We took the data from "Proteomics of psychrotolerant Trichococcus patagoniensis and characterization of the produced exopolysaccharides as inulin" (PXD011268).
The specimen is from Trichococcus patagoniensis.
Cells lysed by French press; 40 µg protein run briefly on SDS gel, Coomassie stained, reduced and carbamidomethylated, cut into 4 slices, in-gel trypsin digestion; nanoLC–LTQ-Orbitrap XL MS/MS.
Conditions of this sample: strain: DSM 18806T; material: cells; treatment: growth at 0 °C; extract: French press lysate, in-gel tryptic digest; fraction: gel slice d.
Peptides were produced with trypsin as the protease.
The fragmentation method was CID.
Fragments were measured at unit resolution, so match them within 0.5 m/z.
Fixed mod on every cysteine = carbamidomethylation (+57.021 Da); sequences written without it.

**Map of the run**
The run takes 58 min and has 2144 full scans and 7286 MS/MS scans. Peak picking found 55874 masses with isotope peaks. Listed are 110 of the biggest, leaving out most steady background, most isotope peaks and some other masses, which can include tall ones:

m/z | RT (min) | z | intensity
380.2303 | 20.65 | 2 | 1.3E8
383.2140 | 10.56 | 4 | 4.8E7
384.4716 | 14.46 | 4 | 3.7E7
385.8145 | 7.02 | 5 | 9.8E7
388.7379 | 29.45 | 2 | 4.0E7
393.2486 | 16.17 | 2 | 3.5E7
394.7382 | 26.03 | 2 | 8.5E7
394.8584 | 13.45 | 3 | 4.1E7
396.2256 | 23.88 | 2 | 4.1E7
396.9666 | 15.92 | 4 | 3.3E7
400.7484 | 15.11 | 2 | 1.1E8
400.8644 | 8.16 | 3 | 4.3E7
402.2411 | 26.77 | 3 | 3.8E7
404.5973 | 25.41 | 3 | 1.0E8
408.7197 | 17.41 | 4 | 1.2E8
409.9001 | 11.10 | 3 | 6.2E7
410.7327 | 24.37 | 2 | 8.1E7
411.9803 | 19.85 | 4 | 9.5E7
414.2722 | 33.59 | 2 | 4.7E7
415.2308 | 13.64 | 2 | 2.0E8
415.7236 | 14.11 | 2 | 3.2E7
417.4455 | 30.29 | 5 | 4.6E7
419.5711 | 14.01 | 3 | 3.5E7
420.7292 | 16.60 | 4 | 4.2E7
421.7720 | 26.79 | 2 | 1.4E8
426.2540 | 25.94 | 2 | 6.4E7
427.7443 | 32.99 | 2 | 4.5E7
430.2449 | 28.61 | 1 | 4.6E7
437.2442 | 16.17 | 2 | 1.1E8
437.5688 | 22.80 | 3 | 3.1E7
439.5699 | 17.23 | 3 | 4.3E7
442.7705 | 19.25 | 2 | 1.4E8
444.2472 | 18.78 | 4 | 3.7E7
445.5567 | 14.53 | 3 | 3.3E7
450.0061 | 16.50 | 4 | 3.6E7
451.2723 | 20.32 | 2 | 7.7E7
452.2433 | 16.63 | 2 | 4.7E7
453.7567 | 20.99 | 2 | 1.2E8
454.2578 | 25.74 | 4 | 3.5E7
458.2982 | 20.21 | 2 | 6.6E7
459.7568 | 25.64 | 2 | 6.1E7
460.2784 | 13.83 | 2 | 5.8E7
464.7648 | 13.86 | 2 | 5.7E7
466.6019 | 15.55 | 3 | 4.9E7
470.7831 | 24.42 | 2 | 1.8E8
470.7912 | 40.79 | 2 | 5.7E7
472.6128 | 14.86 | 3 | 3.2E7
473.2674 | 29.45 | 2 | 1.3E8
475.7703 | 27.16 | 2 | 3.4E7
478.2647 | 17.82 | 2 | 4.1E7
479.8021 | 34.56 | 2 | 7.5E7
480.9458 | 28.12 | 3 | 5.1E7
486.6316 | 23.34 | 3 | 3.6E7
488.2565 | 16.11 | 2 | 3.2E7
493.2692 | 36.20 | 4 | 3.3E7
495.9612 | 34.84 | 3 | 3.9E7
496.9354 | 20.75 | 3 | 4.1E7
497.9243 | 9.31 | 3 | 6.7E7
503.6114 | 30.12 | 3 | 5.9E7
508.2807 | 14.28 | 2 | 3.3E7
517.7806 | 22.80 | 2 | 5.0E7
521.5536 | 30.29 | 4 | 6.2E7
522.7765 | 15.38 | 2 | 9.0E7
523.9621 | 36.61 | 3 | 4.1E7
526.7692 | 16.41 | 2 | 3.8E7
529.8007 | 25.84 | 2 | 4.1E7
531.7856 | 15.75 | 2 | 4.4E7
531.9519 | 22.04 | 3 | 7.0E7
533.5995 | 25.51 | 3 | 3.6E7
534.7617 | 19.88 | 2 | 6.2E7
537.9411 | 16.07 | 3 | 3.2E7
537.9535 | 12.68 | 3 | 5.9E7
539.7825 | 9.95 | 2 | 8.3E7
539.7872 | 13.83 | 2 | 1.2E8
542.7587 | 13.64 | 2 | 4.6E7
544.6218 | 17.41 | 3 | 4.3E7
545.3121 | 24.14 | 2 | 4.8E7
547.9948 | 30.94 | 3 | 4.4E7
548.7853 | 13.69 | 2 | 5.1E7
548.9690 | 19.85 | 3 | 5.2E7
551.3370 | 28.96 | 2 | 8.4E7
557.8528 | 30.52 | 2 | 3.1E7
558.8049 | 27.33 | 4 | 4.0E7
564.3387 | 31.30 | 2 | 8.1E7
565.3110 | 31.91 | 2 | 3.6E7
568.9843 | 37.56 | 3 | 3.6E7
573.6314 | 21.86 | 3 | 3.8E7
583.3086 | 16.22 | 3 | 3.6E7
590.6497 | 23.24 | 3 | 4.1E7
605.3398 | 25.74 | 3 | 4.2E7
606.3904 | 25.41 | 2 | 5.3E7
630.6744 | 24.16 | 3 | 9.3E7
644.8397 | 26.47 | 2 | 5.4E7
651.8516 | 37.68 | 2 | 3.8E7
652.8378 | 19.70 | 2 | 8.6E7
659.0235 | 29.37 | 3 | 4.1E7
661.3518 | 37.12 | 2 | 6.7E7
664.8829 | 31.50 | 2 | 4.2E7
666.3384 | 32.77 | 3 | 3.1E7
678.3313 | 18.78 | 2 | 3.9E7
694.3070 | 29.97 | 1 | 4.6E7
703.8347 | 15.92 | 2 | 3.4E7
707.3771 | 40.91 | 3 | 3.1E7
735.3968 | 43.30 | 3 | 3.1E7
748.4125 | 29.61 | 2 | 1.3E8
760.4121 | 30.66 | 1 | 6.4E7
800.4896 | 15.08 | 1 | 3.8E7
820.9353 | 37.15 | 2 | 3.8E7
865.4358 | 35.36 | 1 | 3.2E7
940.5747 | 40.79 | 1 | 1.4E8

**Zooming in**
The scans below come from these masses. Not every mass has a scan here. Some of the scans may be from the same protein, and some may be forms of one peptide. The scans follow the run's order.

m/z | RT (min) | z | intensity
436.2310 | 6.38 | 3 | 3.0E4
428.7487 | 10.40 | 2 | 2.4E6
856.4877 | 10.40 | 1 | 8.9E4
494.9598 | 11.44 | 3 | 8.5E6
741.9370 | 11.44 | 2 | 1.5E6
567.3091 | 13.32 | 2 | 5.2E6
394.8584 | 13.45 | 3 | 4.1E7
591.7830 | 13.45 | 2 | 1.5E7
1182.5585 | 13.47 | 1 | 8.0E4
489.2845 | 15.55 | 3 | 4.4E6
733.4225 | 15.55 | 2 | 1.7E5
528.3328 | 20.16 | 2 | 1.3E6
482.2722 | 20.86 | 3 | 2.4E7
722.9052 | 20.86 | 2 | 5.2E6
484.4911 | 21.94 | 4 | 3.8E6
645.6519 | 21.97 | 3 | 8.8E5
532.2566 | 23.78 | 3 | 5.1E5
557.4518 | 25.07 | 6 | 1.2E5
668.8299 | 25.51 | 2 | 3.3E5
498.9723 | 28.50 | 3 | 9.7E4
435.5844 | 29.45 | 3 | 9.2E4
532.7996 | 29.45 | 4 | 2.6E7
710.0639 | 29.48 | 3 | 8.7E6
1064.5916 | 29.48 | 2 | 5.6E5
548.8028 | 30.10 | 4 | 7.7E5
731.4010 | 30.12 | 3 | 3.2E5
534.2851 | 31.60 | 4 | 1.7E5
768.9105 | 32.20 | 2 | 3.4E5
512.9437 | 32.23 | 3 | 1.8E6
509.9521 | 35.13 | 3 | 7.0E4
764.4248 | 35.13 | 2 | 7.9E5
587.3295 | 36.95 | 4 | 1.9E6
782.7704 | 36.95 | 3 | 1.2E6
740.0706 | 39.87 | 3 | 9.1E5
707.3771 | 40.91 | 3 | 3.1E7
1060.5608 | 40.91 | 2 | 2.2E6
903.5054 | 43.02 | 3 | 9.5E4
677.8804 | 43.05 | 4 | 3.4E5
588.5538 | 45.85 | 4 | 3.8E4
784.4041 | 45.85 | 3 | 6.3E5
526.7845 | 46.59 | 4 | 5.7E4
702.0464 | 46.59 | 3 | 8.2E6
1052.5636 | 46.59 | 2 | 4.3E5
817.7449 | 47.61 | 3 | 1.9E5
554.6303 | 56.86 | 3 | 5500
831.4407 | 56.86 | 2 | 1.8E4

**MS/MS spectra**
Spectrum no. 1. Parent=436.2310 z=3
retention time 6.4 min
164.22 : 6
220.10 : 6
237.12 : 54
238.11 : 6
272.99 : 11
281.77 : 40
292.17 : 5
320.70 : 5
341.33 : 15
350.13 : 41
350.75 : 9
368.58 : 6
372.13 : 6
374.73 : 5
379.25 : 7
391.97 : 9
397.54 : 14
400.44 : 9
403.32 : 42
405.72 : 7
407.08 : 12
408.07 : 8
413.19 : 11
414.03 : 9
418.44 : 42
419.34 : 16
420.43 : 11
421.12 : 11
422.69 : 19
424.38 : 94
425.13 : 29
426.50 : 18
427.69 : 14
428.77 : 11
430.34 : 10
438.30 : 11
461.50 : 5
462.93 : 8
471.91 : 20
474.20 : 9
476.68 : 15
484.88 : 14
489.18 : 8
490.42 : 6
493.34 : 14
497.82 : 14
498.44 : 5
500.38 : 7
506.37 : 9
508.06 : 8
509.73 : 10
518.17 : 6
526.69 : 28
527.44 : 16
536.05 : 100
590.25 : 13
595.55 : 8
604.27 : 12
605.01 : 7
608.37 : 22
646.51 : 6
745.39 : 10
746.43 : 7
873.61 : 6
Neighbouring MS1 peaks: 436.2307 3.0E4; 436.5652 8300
Suggested sequence: VHKKDHHSYR
ID confidence: almost certain, 99%
Peak identities: 281.77 (y4(2+)), 350.13 (y5(2+)), 471.91 (y7(2+)), 536.05 (y8(2+)), 604.27 (y9(2+)), 403.32 (y9(3+)), 237.12 (b2), 493.34 (b4), 608.37 (b5), 745.39 (b6), 430.34 (prec-H2O(3+))

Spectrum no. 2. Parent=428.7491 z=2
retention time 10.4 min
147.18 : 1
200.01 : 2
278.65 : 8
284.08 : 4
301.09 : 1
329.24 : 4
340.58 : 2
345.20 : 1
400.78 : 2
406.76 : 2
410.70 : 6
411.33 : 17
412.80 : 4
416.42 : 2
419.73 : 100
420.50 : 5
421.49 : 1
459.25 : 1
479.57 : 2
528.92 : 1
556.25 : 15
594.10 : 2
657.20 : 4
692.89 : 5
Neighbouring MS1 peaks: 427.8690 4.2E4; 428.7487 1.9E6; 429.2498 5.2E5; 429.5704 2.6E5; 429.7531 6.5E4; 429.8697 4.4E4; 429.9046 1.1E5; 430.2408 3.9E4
Suggested sequence: QATPGGVVK
ID confidence: almost certain, 99%
Peak identities: 345.20 (y3), 556.25 (y6), 278.65 (y6(2+)), 657.20 (y7), 329.24 (y7(2+)), 200.01 (b2), 301.09 (b3), 284.08 (b3-NH3), 594.10 (b7-NH3), 419.73 (prec-H2O(2+))

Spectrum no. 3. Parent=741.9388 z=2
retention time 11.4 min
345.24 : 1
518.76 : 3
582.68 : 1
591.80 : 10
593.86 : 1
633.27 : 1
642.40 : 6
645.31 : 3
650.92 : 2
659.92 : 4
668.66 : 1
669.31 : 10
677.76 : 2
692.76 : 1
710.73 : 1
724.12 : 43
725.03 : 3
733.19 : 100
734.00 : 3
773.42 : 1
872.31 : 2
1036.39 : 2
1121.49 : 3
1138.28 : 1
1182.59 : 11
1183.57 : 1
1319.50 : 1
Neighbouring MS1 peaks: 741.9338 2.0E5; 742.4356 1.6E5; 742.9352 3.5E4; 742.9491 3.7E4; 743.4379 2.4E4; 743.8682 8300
Relative to scan 2, the neutral mass is about 626.38 Da heavier. Recurring here: that scan's y3. Shifted by that mass, divided by the ion's charge: scan 2's y6 to 1182.59 (y12 here), y6(2+) to 591.80 (y12(2+) here), y7(2+) to 642.40 (y13(2+) here).
Suggested sequence: QATPGGVVKKGDVVK
ID confidence: almost certain, 99%
Peak identities: 345.24 (y3), 645.31 (y6), 872.31 (y8), 1182.59 (y12), 591.80 (y12(2+)), 642.40 (y13(2+)), 677.76 (y14(2+)), 1121.49 (b12-NH3), 659.92 (b14-H2O(2+)), 733.19 (prec-H2O(2+)), 1183.57 (y12 iso1)

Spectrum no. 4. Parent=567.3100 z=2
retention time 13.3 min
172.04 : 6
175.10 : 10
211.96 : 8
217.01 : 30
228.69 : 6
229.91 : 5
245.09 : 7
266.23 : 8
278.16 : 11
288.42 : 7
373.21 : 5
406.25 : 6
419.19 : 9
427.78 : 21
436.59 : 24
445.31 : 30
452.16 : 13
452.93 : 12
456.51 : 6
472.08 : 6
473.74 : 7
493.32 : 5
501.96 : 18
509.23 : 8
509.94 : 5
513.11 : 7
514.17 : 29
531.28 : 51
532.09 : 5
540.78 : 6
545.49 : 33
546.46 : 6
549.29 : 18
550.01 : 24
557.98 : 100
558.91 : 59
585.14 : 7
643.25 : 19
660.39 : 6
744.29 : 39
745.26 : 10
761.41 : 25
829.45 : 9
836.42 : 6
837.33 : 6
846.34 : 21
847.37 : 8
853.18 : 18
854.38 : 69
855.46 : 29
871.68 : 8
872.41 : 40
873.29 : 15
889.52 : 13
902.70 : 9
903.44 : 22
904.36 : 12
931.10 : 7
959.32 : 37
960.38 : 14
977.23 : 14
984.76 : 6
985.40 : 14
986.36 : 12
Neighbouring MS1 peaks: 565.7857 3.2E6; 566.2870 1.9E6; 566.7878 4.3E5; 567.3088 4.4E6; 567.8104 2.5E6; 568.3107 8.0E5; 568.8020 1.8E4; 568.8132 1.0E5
Suggested sequence: MIQTESRLR
ID confidence: almost certain, 99%
Peak identities: 175.10 (y1), 531.28 (y4), 266.23 (y4(2+)), 660.39 (y5), 761.41 (y6), 889.52 (y7), 445.31 (y7(2+)), 501.96 (y8(2+)), 245.09 (b2), 373.21 (b3), 846.34 (b7), 959.32 (b8), 514.17 (y4-NH3), 643.25 (y5-NH3), 985.40 (y8-NH3), 585.14 (b5-H2O), 829.45 (b7-NH3), 217.01 (a2), 557.98 (prec-H2O(2+)), 532.09 (y4 iso1), 847.37 (b7 iso1), 960.38 (b8 iso1)

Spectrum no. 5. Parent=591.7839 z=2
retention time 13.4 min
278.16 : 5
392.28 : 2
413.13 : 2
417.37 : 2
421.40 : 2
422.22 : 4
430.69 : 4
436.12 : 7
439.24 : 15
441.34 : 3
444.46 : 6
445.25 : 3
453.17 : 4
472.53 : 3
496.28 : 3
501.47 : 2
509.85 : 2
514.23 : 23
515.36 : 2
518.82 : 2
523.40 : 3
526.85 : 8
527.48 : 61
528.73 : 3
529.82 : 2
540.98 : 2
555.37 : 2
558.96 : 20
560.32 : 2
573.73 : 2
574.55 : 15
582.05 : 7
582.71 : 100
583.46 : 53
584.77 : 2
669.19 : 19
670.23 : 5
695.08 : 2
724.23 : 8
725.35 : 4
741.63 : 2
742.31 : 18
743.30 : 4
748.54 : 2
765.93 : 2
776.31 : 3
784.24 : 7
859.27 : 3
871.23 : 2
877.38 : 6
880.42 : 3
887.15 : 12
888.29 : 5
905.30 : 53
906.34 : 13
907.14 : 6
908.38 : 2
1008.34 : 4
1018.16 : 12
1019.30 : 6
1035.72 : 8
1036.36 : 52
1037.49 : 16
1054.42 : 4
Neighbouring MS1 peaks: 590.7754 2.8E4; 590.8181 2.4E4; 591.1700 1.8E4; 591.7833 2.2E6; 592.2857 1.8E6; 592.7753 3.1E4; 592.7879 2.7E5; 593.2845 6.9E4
Suggested sequence: ELRDNNYMK
ID confidence: almost certain, 99%
Peak identities: 669.19 (y5), 784.24 (y6), 527.48 (y8(2+)), 514.23 (b4), 742.31 (b6), 905.30 (b7), 1036.36 (b8), 724.23 (b6-H2O), 877.38 (a7), 1008.34 (a8), 582.71 (prec-H2O(2+)), 515.36 (b4 iso1), 670.23 (y5 iso1), 743.30 (b6 iso1), 906.34 (b7 iso1), 1037.49 (b8 iso1)

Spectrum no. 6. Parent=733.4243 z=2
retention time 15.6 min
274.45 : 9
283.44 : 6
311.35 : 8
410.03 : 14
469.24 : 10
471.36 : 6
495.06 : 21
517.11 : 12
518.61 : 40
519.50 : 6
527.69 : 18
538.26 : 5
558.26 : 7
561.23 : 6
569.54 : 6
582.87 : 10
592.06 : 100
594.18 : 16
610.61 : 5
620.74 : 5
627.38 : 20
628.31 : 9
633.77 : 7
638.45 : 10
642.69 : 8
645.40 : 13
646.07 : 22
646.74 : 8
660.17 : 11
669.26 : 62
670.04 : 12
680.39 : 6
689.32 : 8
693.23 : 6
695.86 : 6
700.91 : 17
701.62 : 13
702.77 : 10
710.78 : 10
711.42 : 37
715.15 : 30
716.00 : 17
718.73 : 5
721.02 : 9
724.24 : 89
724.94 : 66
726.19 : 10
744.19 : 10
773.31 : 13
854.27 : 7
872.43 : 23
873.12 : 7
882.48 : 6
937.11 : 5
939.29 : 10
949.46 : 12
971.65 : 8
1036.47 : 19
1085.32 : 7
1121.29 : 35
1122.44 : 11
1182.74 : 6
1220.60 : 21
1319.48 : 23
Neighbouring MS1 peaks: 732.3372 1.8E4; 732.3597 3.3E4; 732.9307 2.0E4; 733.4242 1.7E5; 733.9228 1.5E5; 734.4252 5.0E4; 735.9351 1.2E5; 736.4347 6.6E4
Relative to scan 3, the neutral mass is about 17.03 Da lighter. The peaks in common include that scan's y6, y8 and y12(2+).
Suggested sequence: (pyro)-QATPGGVVKKGDVVK
ID confidence: almost certain, 99%
Peak identities: 517.11 (y5), 645.40 (y6), 773.31 (y7), 872.43 (y8), 592.06 (y12(2+)), 495.06 (b6), 594.18 (b7), 693.23 (b8), 949.46 (b10), 1121.29 (b12), 561.23 (b12(2+)), 1220.60 (b13), 1319.48 (b14), 854.27 (y8-H2O), 582.87 (y12-H2O(2+)), 410.03 (a5), 724.24 (prec-H2O(2+)), 1122.44 (b12 iso1)

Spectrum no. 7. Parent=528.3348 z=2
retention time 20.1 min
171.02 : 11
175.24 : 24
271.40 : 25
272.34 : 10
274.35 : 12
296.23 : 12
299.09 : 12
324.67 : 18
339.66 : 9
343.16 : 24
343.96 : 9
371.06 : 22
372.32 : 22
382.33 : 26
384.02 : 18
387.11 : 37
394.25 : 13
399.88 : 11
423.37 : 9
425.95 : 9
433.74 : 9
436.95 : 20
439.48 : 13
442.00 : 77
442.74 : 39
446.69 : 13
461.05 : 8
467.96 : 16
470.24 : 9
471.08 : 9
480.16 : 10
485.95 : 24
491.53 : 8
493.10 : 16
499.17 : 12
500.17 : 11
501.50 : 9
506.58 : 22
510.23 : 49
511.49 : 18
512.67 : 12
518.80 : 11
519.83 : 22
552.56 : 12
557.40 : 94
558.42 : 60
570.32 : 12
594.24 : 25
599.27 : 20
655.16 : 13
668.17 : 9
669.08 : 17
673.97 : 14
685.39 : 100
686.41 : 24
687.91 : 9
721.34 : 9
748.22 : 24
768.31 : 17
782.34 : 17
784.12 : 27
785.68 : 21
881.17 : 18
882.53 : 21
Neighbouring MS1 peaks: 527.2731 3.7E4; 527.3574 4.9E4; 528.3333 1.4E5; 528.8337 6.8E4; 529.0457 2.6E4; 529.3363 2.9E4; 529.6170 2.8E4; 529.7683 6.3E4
Suggested sequence: GDVVKAVIVR
ID confidence: almost certain, 99%
Peak identities: 387.11 (y3), 557.40 (y5), 685.39 (y6), 442.00 (y8(2+)), 371.06 (b4), 499.17 (b5), 570.32 (b6), 782.34 (b8), 343.16 (a4 or y6(2+)), 686.41 (y6 iso1)

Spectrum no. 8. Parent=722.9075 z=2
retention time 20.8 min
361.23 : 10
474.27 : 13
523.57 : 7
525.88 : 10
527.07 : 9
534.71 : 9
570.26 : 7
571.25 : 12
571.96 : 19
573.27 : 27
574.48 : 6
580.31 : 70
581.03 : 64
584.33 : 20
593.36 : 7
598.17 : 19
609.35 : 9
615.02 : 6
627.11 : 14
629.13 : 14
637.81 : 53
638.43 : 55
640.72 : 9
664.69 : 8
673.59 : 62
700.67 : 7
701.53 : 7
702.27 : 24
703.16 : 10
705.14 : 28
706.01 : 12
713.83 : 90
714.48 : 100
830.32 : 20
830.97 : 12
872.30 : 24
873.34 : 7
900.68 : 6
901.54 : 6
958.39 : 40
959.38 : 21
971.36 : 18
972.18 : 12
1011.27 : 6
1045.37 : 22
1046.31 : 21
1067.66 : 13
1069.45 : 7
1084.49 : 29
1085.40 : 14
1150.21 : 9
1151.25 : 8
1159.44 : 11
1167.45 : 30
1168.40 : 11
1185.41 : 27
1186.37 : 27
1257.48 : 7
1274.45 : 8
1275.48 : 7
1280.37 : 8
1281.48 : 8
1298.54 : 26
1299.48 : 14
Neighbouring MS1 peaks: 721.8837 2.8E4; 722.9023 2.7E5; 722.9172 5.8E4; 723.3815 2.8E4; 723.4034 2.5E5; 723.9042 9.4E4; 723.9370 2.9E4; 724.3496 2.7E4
Suggested sequence: VADNSGAKEVLTIK
ID confidence: almost certain, 99%
Peak identities: 361.23 (y3), 474.27 (y4), 573.27 (y5), 702.27 (y6), 830.32 (y7), 958.39 (y9), 1045.37 (y10), 1159.44 (y11), 580.31 (y11(2+)), 1274.45 (y12), 637.81 (y12(2+)), 673.59 (y13(2+)), 615.02 (b7), 872.30 (b9), 971.36 (b10), 1084.49 (b11), 1185.41 (b12), 593.36 (b12(2+)), 1298.54 (b13), 1257.48 (y12-NH3), 598.17 (b7-NH3), 1167.45 (b12-H2O), 1281.48 (b13-NH3), 713.83 (prec-H2O(2+)), 703.16 (y6 iso1), 873.34 (b9 iso1), 959.38 (y9 iso1), 972.18 (b10 iso1), 1085.40 (b11 iso1), 1275.48 (y12 iso1), 1299.48 (b13 iso1)

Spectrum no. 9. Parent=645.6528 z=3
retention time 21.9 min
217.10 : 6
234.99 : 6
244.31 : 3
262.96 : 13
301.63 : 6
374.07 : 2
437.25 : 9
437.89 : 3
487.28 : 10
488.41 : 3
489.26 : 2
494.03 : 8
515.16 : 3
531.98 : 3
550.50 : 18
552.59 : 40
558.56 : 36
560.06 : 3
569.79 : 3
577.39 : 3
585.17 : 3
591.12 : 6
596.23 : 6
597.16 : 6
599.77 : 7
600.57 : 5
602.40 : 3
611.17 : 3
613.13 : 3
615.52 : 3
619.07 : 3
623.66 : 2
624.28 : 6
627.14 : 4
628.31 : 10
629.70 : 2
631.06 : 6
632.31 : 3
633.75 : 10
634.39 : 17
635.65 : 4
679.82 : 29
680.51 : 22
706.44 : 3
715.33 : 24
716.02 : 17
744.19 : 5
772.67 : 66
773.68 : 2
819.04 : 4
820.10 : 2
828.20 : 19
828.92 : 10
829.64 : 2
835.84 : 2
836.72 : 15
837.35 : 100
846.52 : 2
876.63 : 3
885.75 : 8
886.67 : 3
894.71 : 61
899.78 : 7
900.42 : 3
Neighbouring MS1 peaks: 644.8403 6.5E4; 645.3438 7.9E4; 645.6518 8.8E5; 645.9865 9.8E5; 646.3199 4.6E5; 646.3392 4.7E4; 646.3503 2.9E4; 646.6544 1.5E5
Suggested sequence: FDENACVIIRDDKSPR
ID confidence: almost certain, 99%
Peak identities: 487.28 (y4), 602.40 (y5), 437.25 (y7(2+)), 550.50 (y9(2+)), 679.82 (y11(2+)), 715.33 (y12(2+)), 772.67 (y13(2+)), 837.35 (y14(2+)), 558.56 (y14(3+)), 894.71 (y15(2+)), 262.96 (b2), 488.41 (y4 iso1)

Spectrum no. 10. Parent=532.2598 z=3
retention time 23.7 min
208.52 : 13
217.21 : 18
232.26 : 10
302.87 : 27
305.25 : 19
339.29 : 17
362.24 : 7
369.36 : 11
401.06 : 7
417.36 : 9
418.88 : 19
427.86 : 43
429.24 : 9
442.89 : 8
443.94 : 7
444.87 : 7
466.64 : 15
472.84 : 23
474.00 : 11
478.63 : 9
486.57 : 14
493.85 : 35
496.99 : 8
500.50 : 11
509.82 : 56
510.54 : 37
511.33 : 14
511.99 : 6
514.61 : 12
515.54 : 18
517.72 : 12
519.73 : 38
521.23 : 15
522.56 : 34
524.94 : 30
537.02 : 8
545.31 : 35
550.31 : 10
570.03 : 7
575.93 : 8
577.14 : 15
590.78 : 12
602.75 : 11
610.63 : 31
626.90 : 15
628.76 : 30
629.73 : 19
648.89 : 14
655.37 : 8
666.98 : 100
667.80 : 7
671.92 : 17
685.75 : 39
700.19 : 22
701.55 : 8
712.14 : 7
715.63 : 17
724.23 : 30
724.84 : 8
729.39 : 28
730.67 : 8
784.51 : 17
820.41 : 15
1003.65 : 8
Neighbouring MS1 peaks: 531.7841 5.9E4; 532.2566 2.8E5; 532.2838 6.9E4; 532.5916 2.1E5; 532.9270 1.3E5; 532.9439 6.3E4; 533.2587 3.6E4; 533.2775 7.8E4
Relative to scan 9, this peptide measures about 340.18 Da lighter. Moved by the same mass, divided by the ion's charge: that scan's y11(2+) to 509.82 (y8(2+) here), y12(2+) to 545.31 (y9(2+) here), y13(2+) to 602.75 (y10(2+) here), y14(2+) to 666.98 (y11(2+) here).
Suggested sequence: FDENACVIIRDDK
ID confidence: more likely than not, 75%
Peak identities: 509.82 (y8(2+)), 545.31 (y9(2+)), 602.75 (y10(2+)), 666.98 (y11(2+)), 577.14 (b5), 369.36 (b6(2+)), 418.88 (b7(2+))

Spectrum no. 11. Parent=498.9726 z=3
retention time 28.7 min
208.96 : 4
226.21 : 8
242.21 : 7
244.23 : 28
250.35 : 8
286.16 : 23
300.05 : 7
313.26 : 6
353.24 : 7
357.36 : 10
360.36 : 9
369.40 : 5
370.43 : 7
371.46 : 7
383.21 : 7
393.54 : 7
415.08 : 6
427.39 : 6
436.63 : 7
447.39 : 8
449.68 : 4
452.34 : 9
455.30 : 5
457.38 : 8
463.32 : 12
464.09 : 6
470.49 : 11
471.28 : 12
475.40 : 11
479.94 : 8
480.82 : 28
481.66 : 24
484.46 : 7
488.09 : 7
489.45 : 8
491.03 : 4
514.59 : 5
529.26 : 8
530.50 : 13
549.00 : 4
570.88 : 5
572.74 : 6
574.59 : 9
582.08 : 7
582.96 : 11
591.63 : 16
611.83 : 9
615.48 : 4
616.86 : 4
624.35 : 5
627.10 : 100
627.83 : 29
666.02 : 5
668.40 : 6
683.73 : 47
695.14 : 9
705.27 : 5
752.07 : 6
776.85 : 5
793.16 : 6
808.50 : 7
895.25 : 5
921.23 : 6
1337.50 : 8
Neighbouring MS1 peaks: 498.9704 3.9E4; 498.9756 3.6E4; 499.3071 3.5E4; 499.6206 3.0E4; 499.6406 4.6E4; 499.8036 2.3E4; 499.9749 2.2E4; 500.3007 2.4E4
Suggested sequence: KLPENLLLVDGRK
ID confidence: almost certain, 99%
Peak identities: 360.36 (y3), 475.40 (y4), 574.59 (y5), 514.59 (y9(2+)), 627.10 (y11(2+)), 683.73 (y12(2+)), 242.21 (b2), 808.50 (b7), 286.16 (y2-NH3), 452.34 (b8-H2O(2+))

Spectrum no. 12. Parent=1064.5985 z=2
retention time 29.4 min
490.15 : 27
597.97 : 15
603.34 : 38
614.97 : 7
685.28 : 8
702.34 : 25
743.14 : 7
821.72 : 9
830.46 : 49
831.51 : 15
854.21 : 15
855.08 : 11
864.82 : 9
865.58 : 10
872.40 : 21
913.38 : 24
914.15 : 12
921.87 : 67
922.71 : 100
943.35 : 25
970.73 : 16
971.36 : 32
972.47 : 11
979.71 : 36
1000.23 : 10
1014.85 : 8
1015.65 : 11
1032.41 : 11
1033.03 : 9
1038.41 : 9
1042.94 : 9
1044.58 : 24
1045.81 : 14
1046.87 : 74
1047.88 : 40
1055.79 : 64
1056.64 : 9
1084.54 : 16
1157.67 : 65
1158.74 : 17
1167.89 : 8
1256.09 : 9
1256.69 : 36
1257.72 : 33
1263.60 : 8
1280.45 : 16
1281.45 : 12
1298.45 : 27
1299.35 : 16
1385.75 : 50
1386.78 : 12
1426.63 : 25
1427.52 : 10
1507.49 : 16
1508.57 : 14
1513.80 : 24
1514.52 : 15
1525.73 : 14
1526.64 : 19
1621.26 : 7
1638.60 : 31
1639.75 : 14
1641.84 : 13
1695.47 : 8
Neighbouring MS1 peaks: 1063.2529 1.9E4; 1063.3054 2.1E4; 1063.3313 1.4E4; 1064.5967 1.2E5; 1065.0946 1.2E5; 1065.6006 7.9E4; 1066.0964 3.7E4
Compared with scan 8, the neutral mass is about 683.38 Da heavier. Shared peaks include that scan's b9, b10 and b11. Moved by the same mass: scan 8's y3 to 1044.58 (y10 here), y4 to 1157.67 (y11 here), y5 to 1256.69 (y12 here), y6 to 1385.75 (y13 here), y7 to 1513.80 (y14 here).
Suggested sequence: VADNSGAKEVLTIKVLGGSNR
ID confidence: almost certain, 99%
Peak identities: 490.15 (y5), 603.34 (y6), 702.34 (y7), 830.46 (y8), 1044.58 (y10), 1157.67 (y11), 1256.69 (y12), 1385.75 (y13), 1513.80 (y14), 1641.84 (y16), 921.87 (y18(2+)), 979.71 (y19(2+)), 743.14 (b8), 872.40 (b9), 971.36 (b10), 1084.54 (b11), 1426.63 (b14), 1525.73 (b15), 685.28 (y7-NH3), 1055.79 (prec-H2O(2+)), 831.51 (y8 iso1), 972.47 (b10 iso1), 1158.74 (y11 iso1), 1257.72 (y12 iso1), 1386.78 (y13 iso1), 1427.52 (b14 iso1)

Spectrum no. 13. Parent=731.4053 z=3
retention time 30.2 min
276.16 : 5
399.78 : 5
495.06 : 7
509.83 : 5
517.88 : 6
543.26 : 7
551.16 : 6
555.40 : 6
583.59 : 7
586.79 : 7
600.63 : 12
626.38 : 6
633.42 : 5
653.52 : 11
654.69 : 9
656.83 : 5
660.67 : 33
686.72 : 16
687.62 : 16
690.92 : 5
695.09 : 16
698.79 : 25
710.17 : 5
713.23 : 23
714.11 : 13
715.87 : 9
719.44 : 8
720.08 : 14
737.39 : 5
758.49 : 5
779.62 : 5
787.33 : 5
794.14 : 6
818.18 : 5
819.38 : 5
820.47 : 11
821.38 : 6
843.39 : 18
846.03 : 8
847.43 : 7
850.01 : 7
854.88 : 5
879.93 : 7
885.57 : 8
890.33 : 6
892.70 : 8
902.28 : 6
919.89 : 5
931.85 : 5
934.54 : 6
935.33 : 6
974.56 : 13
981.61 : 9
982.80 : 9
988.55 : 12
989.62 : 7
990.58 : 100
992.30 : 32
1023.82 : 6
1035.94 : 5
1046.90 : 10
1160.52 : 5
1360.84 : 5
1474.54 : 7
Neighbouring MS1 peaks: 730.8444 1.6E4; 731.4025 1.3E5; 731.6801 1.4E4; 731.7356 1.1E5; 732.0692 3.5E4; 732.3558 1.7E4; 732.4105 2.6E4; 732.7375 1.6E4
Suggested sequence: VLGGSNRKFAGIGDTIVCTVK
ID confidence: almost certain, 99%
Peak identities: 719.44 (y6), 820.47 (y7), 992.30 (y9), 690.92 (y13(2+)), 890.33 (y16(2+)), 990.58 (y19(2+)), 660.67 (y19(3+)), 1046.90 (y20(2+)), 698.79 (y20(3+)), 600.63 (b12(2+)), 686.72 (b14(2+)), 737.39 (b15(2+)), 794.14 (b16(2+)), 843.39 (b17(2+)), 1023.82 (b20(2+)), 981.61 (y19-H2O(2+)), 821.38 (y7 iso1)

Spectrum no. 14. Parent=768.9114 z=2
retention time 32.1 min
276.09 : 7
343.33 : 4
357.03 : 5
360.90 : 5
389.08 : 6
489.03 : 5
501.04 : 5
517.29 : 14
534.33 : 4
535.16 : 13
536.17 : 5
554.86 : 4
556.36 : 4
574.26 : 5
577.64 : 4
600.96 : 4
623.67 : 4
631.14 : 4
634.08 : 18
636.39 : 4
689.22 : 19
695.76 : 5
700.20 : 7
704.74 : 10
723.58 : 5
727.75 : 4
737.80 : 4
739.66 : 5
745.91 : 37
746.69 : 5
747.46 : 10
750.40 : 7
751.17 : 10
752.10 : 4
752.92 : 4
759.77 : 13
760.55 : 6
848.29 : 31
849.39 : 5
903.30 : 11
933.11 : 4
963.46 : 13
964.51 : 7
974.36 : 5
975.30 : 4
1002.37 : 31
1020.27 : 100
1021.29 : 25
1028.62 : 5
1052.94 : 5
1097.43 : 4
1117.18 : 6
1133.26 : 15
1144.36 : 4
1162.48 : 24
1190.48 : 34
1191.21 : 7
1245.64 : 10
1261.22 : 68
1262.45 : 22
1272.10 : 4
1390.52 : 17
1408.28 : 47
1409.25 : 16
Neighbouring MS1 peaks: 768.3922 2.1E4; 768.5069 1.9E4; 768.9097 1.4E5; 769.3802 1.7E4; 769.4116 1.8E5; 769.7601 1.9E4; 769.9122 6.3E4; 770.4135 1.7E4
Suggested sequence: KFAGIGDTIVCT(fo)VK
ID confidence: highly likely, 85%
Peak identities: 535.16 (y4), 634.08 (y5), 747.46 (y6), 848.29 (y7), 963.46 (y8), 1020.27 (y9), 1133.26 (y10), 1190.48 (y11), 1261.22 (y12), 631.14 (y12(2+)), 1408.28 (y13), 704.74 (y13(2+)), 276.09 (b2), 517.29 (b5), 574.26 (b6), 689.22 (b7), 903.30 (b9), 1002.37 (b10), 1162.48 (b11), 1390.52 (b13), 357.03 (y3-H2O), 556.36 (b6-H2O), 1144.36 (b11-H2O), 489.03 (a5), 759.77 (prec-H2O(2+)), 536.17 (y4 iso1), 849.39 (y7 iso1), 964.51 (y8 iso1), 1021.29 (y9 iso1), 1409.25 (y13 iso1)

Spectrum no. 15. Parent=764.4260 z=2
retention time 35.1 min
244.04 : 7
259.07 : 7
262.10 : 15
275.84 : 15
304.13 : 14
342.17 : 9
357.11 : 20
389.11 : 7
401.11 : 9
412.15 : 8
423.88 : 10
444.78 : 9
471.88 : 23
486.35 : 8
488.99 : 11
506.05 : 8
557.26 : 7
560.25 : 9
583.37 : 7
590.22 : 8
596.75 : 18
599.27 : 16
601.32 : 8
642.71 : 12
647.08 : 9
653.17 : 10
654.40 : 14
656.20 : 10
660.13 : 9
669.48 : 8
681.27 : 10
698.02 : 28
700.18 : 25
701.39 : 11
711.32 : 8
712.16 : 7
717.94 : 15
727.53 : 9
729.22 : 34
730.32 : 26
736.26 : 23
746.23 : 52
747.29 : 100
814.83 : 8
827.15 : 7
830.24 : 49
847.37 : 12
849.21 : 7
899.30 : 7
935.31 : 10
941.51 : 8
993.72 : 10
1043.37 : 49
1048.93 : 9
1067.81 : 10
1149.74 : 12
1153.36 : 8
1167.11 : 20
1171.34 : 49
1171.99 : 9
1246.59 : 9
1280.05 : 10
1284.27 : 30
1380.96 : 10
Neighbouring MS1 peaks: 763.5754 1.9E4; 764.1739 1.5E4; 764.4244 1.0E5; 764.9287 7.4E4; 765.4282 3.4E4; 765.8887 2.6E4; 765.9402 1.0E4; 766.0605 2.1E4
Suggested sequence: NEIQNVELQVITK
ID confidence: almost certain, 99%
Peak identities: 830.24 (y7), 1043.37 (y9), 1171.34 (y10), 642.71 (y11(2+)), 244.04 (b2), 357.11 (b3), 599.27 (b5), 698.02 (b6), 827.15 (b7), 1153.36 (y10-H2O)

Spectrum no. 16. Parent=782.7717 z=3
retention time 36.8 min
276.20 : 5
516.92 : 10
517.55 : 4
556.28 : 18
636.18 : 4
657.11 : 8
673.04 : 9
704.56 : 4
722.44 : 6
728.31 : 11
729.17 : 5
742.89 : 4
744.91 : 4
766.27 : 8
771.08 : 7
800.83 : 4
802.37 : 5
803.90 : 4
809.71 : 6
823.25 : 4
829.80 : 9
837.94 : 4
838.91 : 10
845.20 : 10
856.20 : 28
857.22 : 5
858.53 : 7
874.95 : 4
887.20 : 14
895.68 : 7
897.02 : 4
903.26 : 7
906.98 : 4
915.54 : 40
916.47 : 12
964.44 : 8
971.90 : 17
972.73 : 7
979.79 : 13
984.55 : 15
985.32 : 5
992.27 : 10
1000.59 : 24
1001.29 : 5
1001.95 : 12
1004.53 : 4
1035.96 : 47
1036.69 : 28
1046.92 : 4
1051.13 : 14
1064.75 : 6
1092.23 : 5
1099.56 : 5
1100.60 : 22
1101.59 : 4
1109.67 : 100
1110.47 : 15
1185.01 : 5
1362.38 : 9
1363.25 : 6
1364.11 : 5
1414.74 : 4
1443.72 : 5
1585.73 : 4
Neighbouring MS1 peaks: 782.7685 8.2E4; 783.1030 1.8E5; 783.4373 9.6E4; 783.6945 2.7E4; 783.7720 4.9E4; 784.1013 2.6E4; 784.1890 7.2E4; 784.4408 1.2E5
Relative to scan 14, the neutral mass is about 809.49 Da heavier. The peaks in common include that scan's b5 and b9. Moved by the same mass, divided by the ion's charge: that scan's y5 to 1443.72 (y14 here), y12(2+) to 1035.96 (y21(2+) here), y13(2+) to 1109.67 (y22(2+) here).
Suggested sequence: KFAGIGDTIVCTVKQATPGGVVK
ID confidence: almost certain, 99%
Peak identities: 556.28 (y6), 657.11 (y7), 728.31 (y8), 856.20 (y9), 984.55 (y10), 1443.72 (y14), 722.44 (y14(2+)), 829.80 (y16(2+)), 915.54 (y18(2+)), 971.90 (y19(2+)), 1000.59 (y20(2+)), 1035.96 (y21(2+)), 1109.67 (y22(2+)), 516.92 (b5), 903.26 (b9), 1362.38 (b13), 809.71 (b15(2+)), 845.20 (b16(2+)), 895.68 (b17(2+)), 1001.95 (b20(2+)), 1051.13 (b21(2+)), 800.83 (b15-H2O(2+)), 964.44 (b19-NH3(2+) or b19-H2O(2+)), 1100.60 (b22(2+) or y22-H2O(2+)), 729.17 (y8 iso1), 857.22 (y9 iso1), 1363.25 (b13 iso1)

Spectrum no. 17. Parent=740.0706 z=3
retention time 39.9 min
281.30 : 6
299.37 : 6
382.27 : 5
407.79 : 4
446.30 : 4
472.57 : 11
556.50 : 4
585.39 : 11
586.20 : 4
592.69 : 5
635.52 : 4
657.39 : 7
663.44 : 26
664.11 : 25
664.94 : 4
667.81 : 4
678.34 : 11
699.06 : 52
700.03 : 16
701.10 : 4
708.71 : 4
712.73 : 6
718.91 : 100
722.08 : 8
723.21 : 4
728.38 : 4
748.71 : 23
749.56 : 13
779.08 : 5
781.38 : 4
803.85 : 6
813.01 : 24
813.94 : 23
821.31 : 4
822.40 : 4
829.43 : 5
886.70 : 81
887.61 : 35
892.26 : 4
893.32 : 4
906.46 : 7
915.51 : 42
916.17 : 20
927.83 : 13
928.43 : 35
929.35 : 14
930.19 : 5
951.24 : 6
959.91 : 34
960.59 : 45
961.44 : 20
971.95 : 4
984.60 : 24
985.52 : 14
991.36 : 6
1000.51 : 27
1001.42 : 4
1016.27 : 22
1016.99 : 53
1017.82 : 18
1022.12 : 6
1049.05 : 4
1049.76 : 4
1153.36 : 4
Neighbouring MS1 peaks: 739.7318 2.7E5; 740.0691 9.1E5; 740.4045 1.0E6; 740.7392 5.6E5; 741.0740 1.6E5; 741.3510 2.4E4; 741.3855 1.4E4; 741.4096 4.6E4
Against scan 16, this peptide measures about 128.10 Da lighter. The peaks in common include that scan's y6, y7, y8, y10, y16(2+), y18(2+), y19(2+) and y20(2+). Moved by the same mass, divided by the ion's charge: scan 16's b16(2+) to 781.38 (b15(2+) here).
Suggested sequence: FAGIGDTIVCTVKQATPGGVVK
ID confidence: almost certain, 99%
Peak identities: 556.50 (y6), 657.39 (y7), 728.38 (y8), 984.60 (y10), 779.08 (y15(2+)), 829.43 (y16(2+)), 886.70 (y17(2+)), 915.51 (y18(2+)), 971.95 (y19(2+)), 1000.51 (y20(2+)), 446.30 (b5), 781.38 (b15(2+)), 664.11 (y13-H2O(2+)), 928.43 (b19-H2O(2+)), 985.52 (y10 iso1)

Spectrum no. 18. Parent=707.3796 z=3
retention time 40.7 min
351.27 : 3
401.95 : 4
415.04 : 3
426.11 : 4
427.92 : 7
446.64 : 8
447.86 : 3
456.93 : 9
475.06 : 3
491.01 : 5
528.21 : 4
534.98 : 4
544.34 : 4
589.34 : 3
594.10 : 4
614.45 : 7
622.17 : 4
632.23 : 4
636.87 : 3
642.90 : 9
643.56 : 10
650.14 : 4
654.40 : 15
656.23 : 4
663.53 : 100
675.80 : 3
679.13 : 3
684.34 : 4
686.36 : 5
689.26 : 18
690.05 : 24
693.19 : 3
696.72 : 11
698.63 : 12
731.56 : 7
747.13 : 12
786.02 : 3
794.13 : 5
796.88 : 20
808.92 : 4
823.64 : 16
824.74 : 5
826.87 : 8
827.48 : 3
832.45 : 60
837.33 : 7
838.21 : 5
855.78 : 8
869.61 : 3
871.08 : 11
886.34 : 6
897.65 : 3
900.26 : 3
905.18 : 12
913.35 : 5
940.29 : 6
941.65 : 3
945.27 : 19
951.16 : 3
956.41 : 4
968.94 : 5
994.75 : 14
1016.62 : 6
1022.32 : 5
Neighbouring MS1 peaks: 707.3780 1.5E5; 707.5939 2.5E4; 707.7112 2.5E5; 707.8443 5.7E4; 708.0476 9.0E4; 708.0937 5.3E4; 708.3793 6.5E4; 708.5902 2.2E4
Suggested sequence: ELRDNNYM(ox)KIVSLAPEVL
ID confidence: almost certain, 99%
Peak identities: 456.93 (y4), 528.21 (y5), 940.29 (y9), 690.05 (y12(2+)), 747.13 (y13(2+)), 905.18 (b7), 696.72 (b11(2+)), 796.88 (b13(2+)), 832.45 (b14(2+)), 945.27 (b16(2+)), 994.75 (b17(2+)), 663.53 (b17(3+)), 823.64 (b14-H2O(2+) or b14-NH3(2+))

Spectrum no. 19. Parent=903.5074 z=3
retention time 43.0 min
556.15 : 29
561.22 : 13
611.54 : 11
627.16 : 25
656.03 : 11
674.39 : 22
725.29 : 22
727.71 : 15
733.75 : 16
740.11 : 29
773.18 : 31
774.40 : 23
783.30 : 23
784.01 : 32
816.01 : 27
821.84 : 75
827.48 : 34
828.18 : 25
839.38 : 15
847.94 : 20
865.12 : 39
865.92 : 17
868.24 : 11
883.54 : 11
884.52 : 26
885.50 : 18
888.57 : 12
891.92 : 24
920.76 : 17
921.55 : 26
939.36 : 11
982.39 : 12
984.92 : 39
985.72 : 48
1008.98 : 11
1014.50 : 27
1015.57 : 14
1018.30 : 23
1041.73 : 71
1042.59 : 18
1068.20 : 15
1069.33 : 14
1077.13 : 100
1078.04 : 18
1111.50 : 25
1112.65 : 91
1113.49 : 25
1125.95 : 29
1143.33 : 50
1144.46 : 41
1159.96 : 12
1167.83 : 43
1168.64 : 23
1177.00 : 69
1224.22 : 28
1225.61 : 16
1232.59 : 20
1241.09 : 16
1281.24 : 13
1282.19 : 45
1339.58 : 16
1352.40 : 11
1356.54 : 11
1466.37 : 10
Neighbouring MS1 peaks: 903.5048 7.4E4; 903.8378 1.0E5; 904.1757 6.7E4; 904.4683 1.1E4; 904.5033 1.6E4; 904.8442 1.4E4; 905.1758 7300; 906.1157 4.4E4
Suggested sequence: DIQQAALKNEIQNVELQVITKGQK
ID confidence: almost certain, 99%
Peak identities: 561.22 (y5), 674.39 (y6), 773.18 (y7), 1014.50 (y9), 1143.33 (y10), 1356.54 (y12), 920.76 (y16(2+)), 984.92 (y17(2+)), 1041.73 (y18(2+)), 1077.13 (y19(2+)), 1112.65 (y20(2+)), 1177.00 (y21(2+)), 827.48 (y22(3+)), 865.12 (y23(3+)), 627.16 (b6), 740.11 (b7), 868.24 (b8), 982.39 (b9), 1111.50 (b10), 1352.40 (b12), 1466.37 (b13), 783.30 (b14(2+)), 847.94 (b15(2+)), 1018.30 (b18(2+)), 1282.19 (b23(2+)), 1225.61 (y11-NH3), 1008.98 (b18-H2O(2+)), 556.15 (b5 or b10(2+)), 733.75 (b13(2+) or y13-H2O(2+)), 1015.57 (y9 iso1), 1144.46 (y10 iso1)

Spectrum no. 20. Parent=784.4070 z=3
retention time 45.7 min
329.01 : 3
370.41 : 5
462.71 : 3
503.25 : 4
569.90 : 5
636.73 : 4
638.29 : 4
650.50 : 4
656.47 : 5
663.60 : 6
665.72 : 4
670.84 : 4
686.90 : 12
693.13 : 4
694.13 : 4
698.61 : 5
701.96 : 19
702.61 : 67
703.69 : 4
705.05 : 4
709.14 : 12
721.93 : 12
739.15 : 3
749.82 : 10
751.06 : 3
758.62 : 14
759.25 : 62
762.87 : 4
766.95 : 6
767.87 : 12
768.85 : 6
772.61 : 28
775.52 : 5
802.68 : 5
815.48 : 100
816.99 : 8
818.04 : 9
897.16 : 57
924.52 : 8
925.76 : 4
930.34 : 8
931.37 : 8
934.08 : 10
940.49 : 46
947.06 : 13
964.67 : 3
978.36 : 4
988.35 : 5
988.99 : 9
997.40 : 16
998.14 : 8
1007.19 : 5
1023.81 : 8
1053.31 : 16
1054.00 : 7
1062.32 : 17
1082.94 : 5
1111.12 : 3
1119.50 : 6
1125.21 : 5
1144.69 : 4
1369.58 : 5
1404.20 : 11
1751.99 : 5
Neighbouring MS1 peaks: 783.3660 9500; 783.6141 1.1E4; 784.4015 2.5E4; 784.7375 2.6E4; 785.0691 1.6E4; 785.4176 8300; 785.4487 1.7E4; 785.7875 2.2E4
Suggested sequence: LDENSYILPGLGDAGDRLFGTK
ID confidence: highly likely, 90%
Peak identities: 721.93 (y6), 1404.20 (y14), 702.61 (y14(2+)), 897.16 (y17(2+)), 940.49 (y18(2+)), 1062.32 (y20(2+)), 758.62 (b15(2+)), 988.99 (y19-H2O(2+)), 749.82 (b15-H2O(2+)), 815.48 (y16(2+) or b16(2+))

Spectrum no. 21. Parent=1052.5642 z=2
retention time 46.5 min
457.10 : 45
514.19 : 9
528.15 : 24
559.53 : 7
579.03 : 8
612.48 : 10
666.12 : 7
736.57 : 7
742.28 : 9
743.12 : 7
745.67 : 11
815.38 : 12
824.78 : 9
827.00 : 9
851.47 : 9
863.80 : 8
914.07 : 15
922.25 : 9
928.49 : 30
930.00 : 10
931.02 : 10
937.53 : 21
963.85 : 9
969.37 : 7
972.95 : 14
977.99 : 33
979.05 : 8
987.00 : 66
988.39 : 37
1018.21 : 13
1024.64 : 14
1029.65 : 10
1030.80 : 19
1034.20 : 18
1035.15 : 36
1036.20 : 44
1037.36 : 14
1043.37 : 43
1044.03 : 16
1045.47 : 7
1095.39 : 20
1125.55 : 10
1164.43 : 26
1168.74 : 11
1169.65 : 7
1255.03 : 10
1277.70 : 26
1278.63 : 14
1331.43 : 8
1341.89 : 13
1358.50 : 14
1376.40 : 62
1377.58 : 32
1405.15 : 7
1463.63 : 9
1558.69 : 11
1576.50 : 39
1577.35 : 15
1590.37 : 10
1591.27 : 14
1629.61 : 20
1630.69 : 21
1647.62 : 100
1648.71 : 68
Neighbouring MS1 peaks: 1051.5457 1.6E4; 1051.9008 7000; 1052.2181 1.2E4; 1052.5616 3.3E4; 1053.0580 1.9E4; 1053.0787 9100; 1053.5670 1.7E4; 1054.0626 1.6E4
Relative to scan 18, this peptide measures about 16.00 Da lighter. Recurring here: scan 18's y4 and y5. Shifted by that mass, divided by the ion's charge: that scan's b16(2+) to 937.53, b17(2+) to 987.00.
Suggested sequence: ELRDNNYMKIVSLAPEVL
ID confidence: almost certain, 99%
Peak identities: 457.10 (y4), 528.15 (y5), 988.39 (y17(2+)), 514.19 (b4), 742.28 (b6), 1036.20 (b8), 1164.43 (b9), 1277.70 (b10), 1376.40 (b11), 1463.63 (b12), 1576.50 (b13), 1647.62 (b14), 937.53 (b16(2+)), 987.00 (b17(2+)), 1018.21 (b8-H2O), 1358.50 (b11-H2O), 1558.69 (b13-H2O), 1629.61 (b14-H2O), 1043.37 (prec-H2O(2+)), 1037.36 (b8 iso1), 1278.63 (b10 iso1), 1377.58 (b11 iso1), 1577.35 (b13 iso1), 1648.71 (b14 iso1)

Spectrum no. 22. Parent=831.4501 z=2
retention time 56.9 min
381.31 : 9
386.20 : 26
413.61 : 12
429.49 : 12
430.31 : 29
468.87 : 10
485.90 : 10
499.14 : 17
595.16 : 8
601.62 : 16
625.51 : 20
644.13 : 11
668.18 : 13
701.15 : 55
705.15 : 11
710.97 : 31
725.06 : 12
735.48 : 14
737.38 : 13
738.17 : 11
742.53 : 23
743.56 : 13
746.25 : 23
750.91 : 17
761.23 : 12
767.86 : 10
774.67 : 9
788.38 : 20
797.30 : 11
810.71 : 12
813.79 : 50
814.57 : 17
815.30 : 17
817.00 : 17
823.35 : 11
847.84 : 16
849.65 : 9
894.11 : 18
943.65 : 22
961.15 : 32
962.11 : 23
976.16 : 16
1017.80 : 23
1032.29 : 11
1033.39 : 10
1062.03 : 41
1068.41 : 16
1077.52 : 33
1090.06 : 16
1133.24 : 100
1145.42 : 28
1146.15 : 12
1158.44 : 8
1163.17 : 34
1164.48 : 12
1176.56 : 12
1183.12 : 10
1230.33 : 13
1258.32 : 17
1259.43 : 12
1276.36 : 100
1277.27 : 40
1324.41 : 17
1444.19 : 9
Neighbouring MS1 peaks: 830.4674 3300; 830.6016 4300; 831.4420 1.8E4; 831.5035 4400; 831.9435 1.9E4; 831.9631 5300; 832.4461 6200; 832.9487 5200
Suggested sequence: AGLGMVDGFLAMLPAAK
ID confidence: almost certain, 99%
Peak identities: 386.20 (y4), 499.14 (y5), 1133.24 (y11), 710.97 (y14(2+)), 644.13 (b7), 1032.29 (b11), 1163.17 (b12), 1276.36 (b13), 797.30 (y8-NH3), 1145.42 (b12-H2O), 1258.32 (b13-H2O), 701.15 (y7 or b8), 961.15 (y9 or b10), 1259.43 (b13-H2O iso1), 1277.27 (b13 iso1)

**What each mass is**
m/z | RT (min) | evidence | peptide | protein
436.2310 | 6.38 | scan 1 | VHKKDHHSYR | rpsO
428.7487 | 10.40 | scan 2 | QATPGGVVK | rplN
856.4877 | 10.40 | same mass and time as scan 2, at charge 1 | QATPGGVVK | rplN
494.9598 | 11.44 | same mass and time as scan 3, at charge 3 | QATPGGVVKKGDVVK | rplN
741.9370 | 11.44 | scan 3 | QATPGGVVKKGDVVK | rplN
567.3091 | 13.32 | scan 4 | MIQTESRLR | rplN
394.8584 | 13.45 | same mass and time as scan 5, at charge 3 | ELRDNNYMK | rplN
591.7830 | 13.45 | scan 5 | ELRDNNYMK | rplN
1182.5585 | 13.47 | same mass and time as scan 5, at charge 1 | ELRDNNYMK | rplN
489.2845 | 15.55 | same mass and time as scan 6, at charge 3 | (pyro)-QATPGGVVKKGDVVK | rplN
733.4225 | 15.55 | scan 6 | (pyro)-QATPGGVVKKGDVVK | rplN
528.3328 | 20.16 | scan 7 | GDVVKAVIVR | rplN
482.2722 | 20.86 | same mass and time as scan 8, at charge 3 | VADNSGAKEVLTIK | rplN
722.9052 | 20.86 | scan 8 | VADNSGAKEVLTIK | rplN
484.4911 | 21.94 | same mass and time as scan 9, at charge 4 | FDENACVIIRDDKSPR | rplN
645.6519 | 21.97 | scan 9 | FDENACVIIRDDKSPR | rplN
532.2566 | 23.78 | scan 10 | FDENACVIIRDDK (uncertain) | rplN, if the peptide is right
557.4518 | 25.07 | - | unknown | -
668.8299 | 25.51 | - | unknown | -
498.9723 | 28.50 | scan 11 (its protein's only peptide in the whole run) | KLPENLLLVDGRK | Uncharacterized protein (A0A2T5IF50) (rests on one peptide)
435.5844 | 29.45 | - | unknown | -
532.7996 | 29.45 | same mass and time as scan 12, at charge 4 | VADNSGAKEVLTIKVLGGSNR | rplN
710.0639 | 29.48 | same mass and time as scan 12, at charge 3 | VADNSGAKEVLTIKVLGGSNR | rplN
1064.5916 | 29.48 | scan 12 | VADNSGAKEVLTIKVLGGSNR | rplN
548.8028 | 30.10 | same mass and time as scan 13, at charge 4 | VLGGSNRKFAGIGDTIVCTVK | rplN
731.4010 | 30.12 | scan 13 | VLGGSNRKFAGIGDTIVCTVK | rplN
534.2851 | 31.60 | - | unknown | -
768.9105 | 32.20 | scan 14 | KFAGIGDTIVCT(fo)VK | rplN
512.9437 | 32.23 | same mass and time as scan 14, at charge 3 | KFAGIGDTIVCT(fo)VK | rplN
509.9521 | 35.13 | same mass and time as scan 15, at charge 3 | NEIQNVELQVITK | rplY
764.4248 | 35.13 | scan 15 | NEIQNVELQVITK | rplY
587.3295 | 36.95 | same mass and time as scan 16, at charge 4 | KFAGIGDTIVCTVKQATPGGVVK | rplN
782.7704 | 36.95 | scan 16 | KFAGIGDTIVCTVKQATPGGVVK | rplN
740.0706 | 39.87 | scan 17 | FAGIGDTIVCTVKQATPGGVVK | rplN
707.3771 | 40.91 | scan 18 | ELRDNNYM(ox)KIVSLAPEVL | rplN
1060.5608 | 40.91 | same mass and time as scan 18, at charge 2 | ELRDNNYM(ox)KIVSLAPEVL | rplN
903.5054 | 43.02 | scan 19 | DIQQAALKNEIQNVELQVITKGQK | rplY
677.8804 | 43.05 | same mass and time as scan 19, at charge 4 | DIQQAALKNEIQNVELQVITKGQK | rplY
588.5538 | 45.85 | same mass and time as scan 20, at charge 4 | LDENSYILPGLGDAGDRLFGTK | upp
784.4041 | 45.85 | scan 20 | LDENSYILPGLGDAGDRLFGTK | upp
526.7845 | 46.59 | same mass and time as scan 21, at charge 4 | ELRDNNYMKIVSLAPEVL | rplN
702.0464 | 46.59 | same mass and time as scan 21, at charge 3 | ELRDNNYMKIVSLAPEVL | rplN
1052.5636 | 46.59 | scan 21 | ELRDNNYMKIVSLAPEVL | rplN
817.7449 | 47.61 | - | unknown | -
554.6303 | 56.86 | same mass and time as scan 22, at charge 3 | AGLGMVDGFLAMLPAAK | upp
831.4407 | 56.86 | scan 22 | AGLGMVDGFLAMLPAAK | upp

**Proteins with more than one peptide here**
- Scans 2, 3, 4, 5, 6, 7, 8, 9, 12, 13, 14, 16, 17, 18 and 21: 13 peptides of Large ribosomal subunit protein uL14 (rplN, A0A2T5IP84). These scans cover residues 1-64, 79-94 and 105-122 of its 122 residues. Scan 10 may belong here too.
- Scans 15 and 19: 2 peptides of Large ribosomal subunit protein bL25 (rplY, A0A2T5IE17). These scans cover residues 75-98 of its 198 residues.
- Scans 20 and 22: 2 peptides of Uracil phosphoribosyltransferase (upp, A0A2T5IN55). These scans cover residues 74-90 and 184-205 of its 205 residues.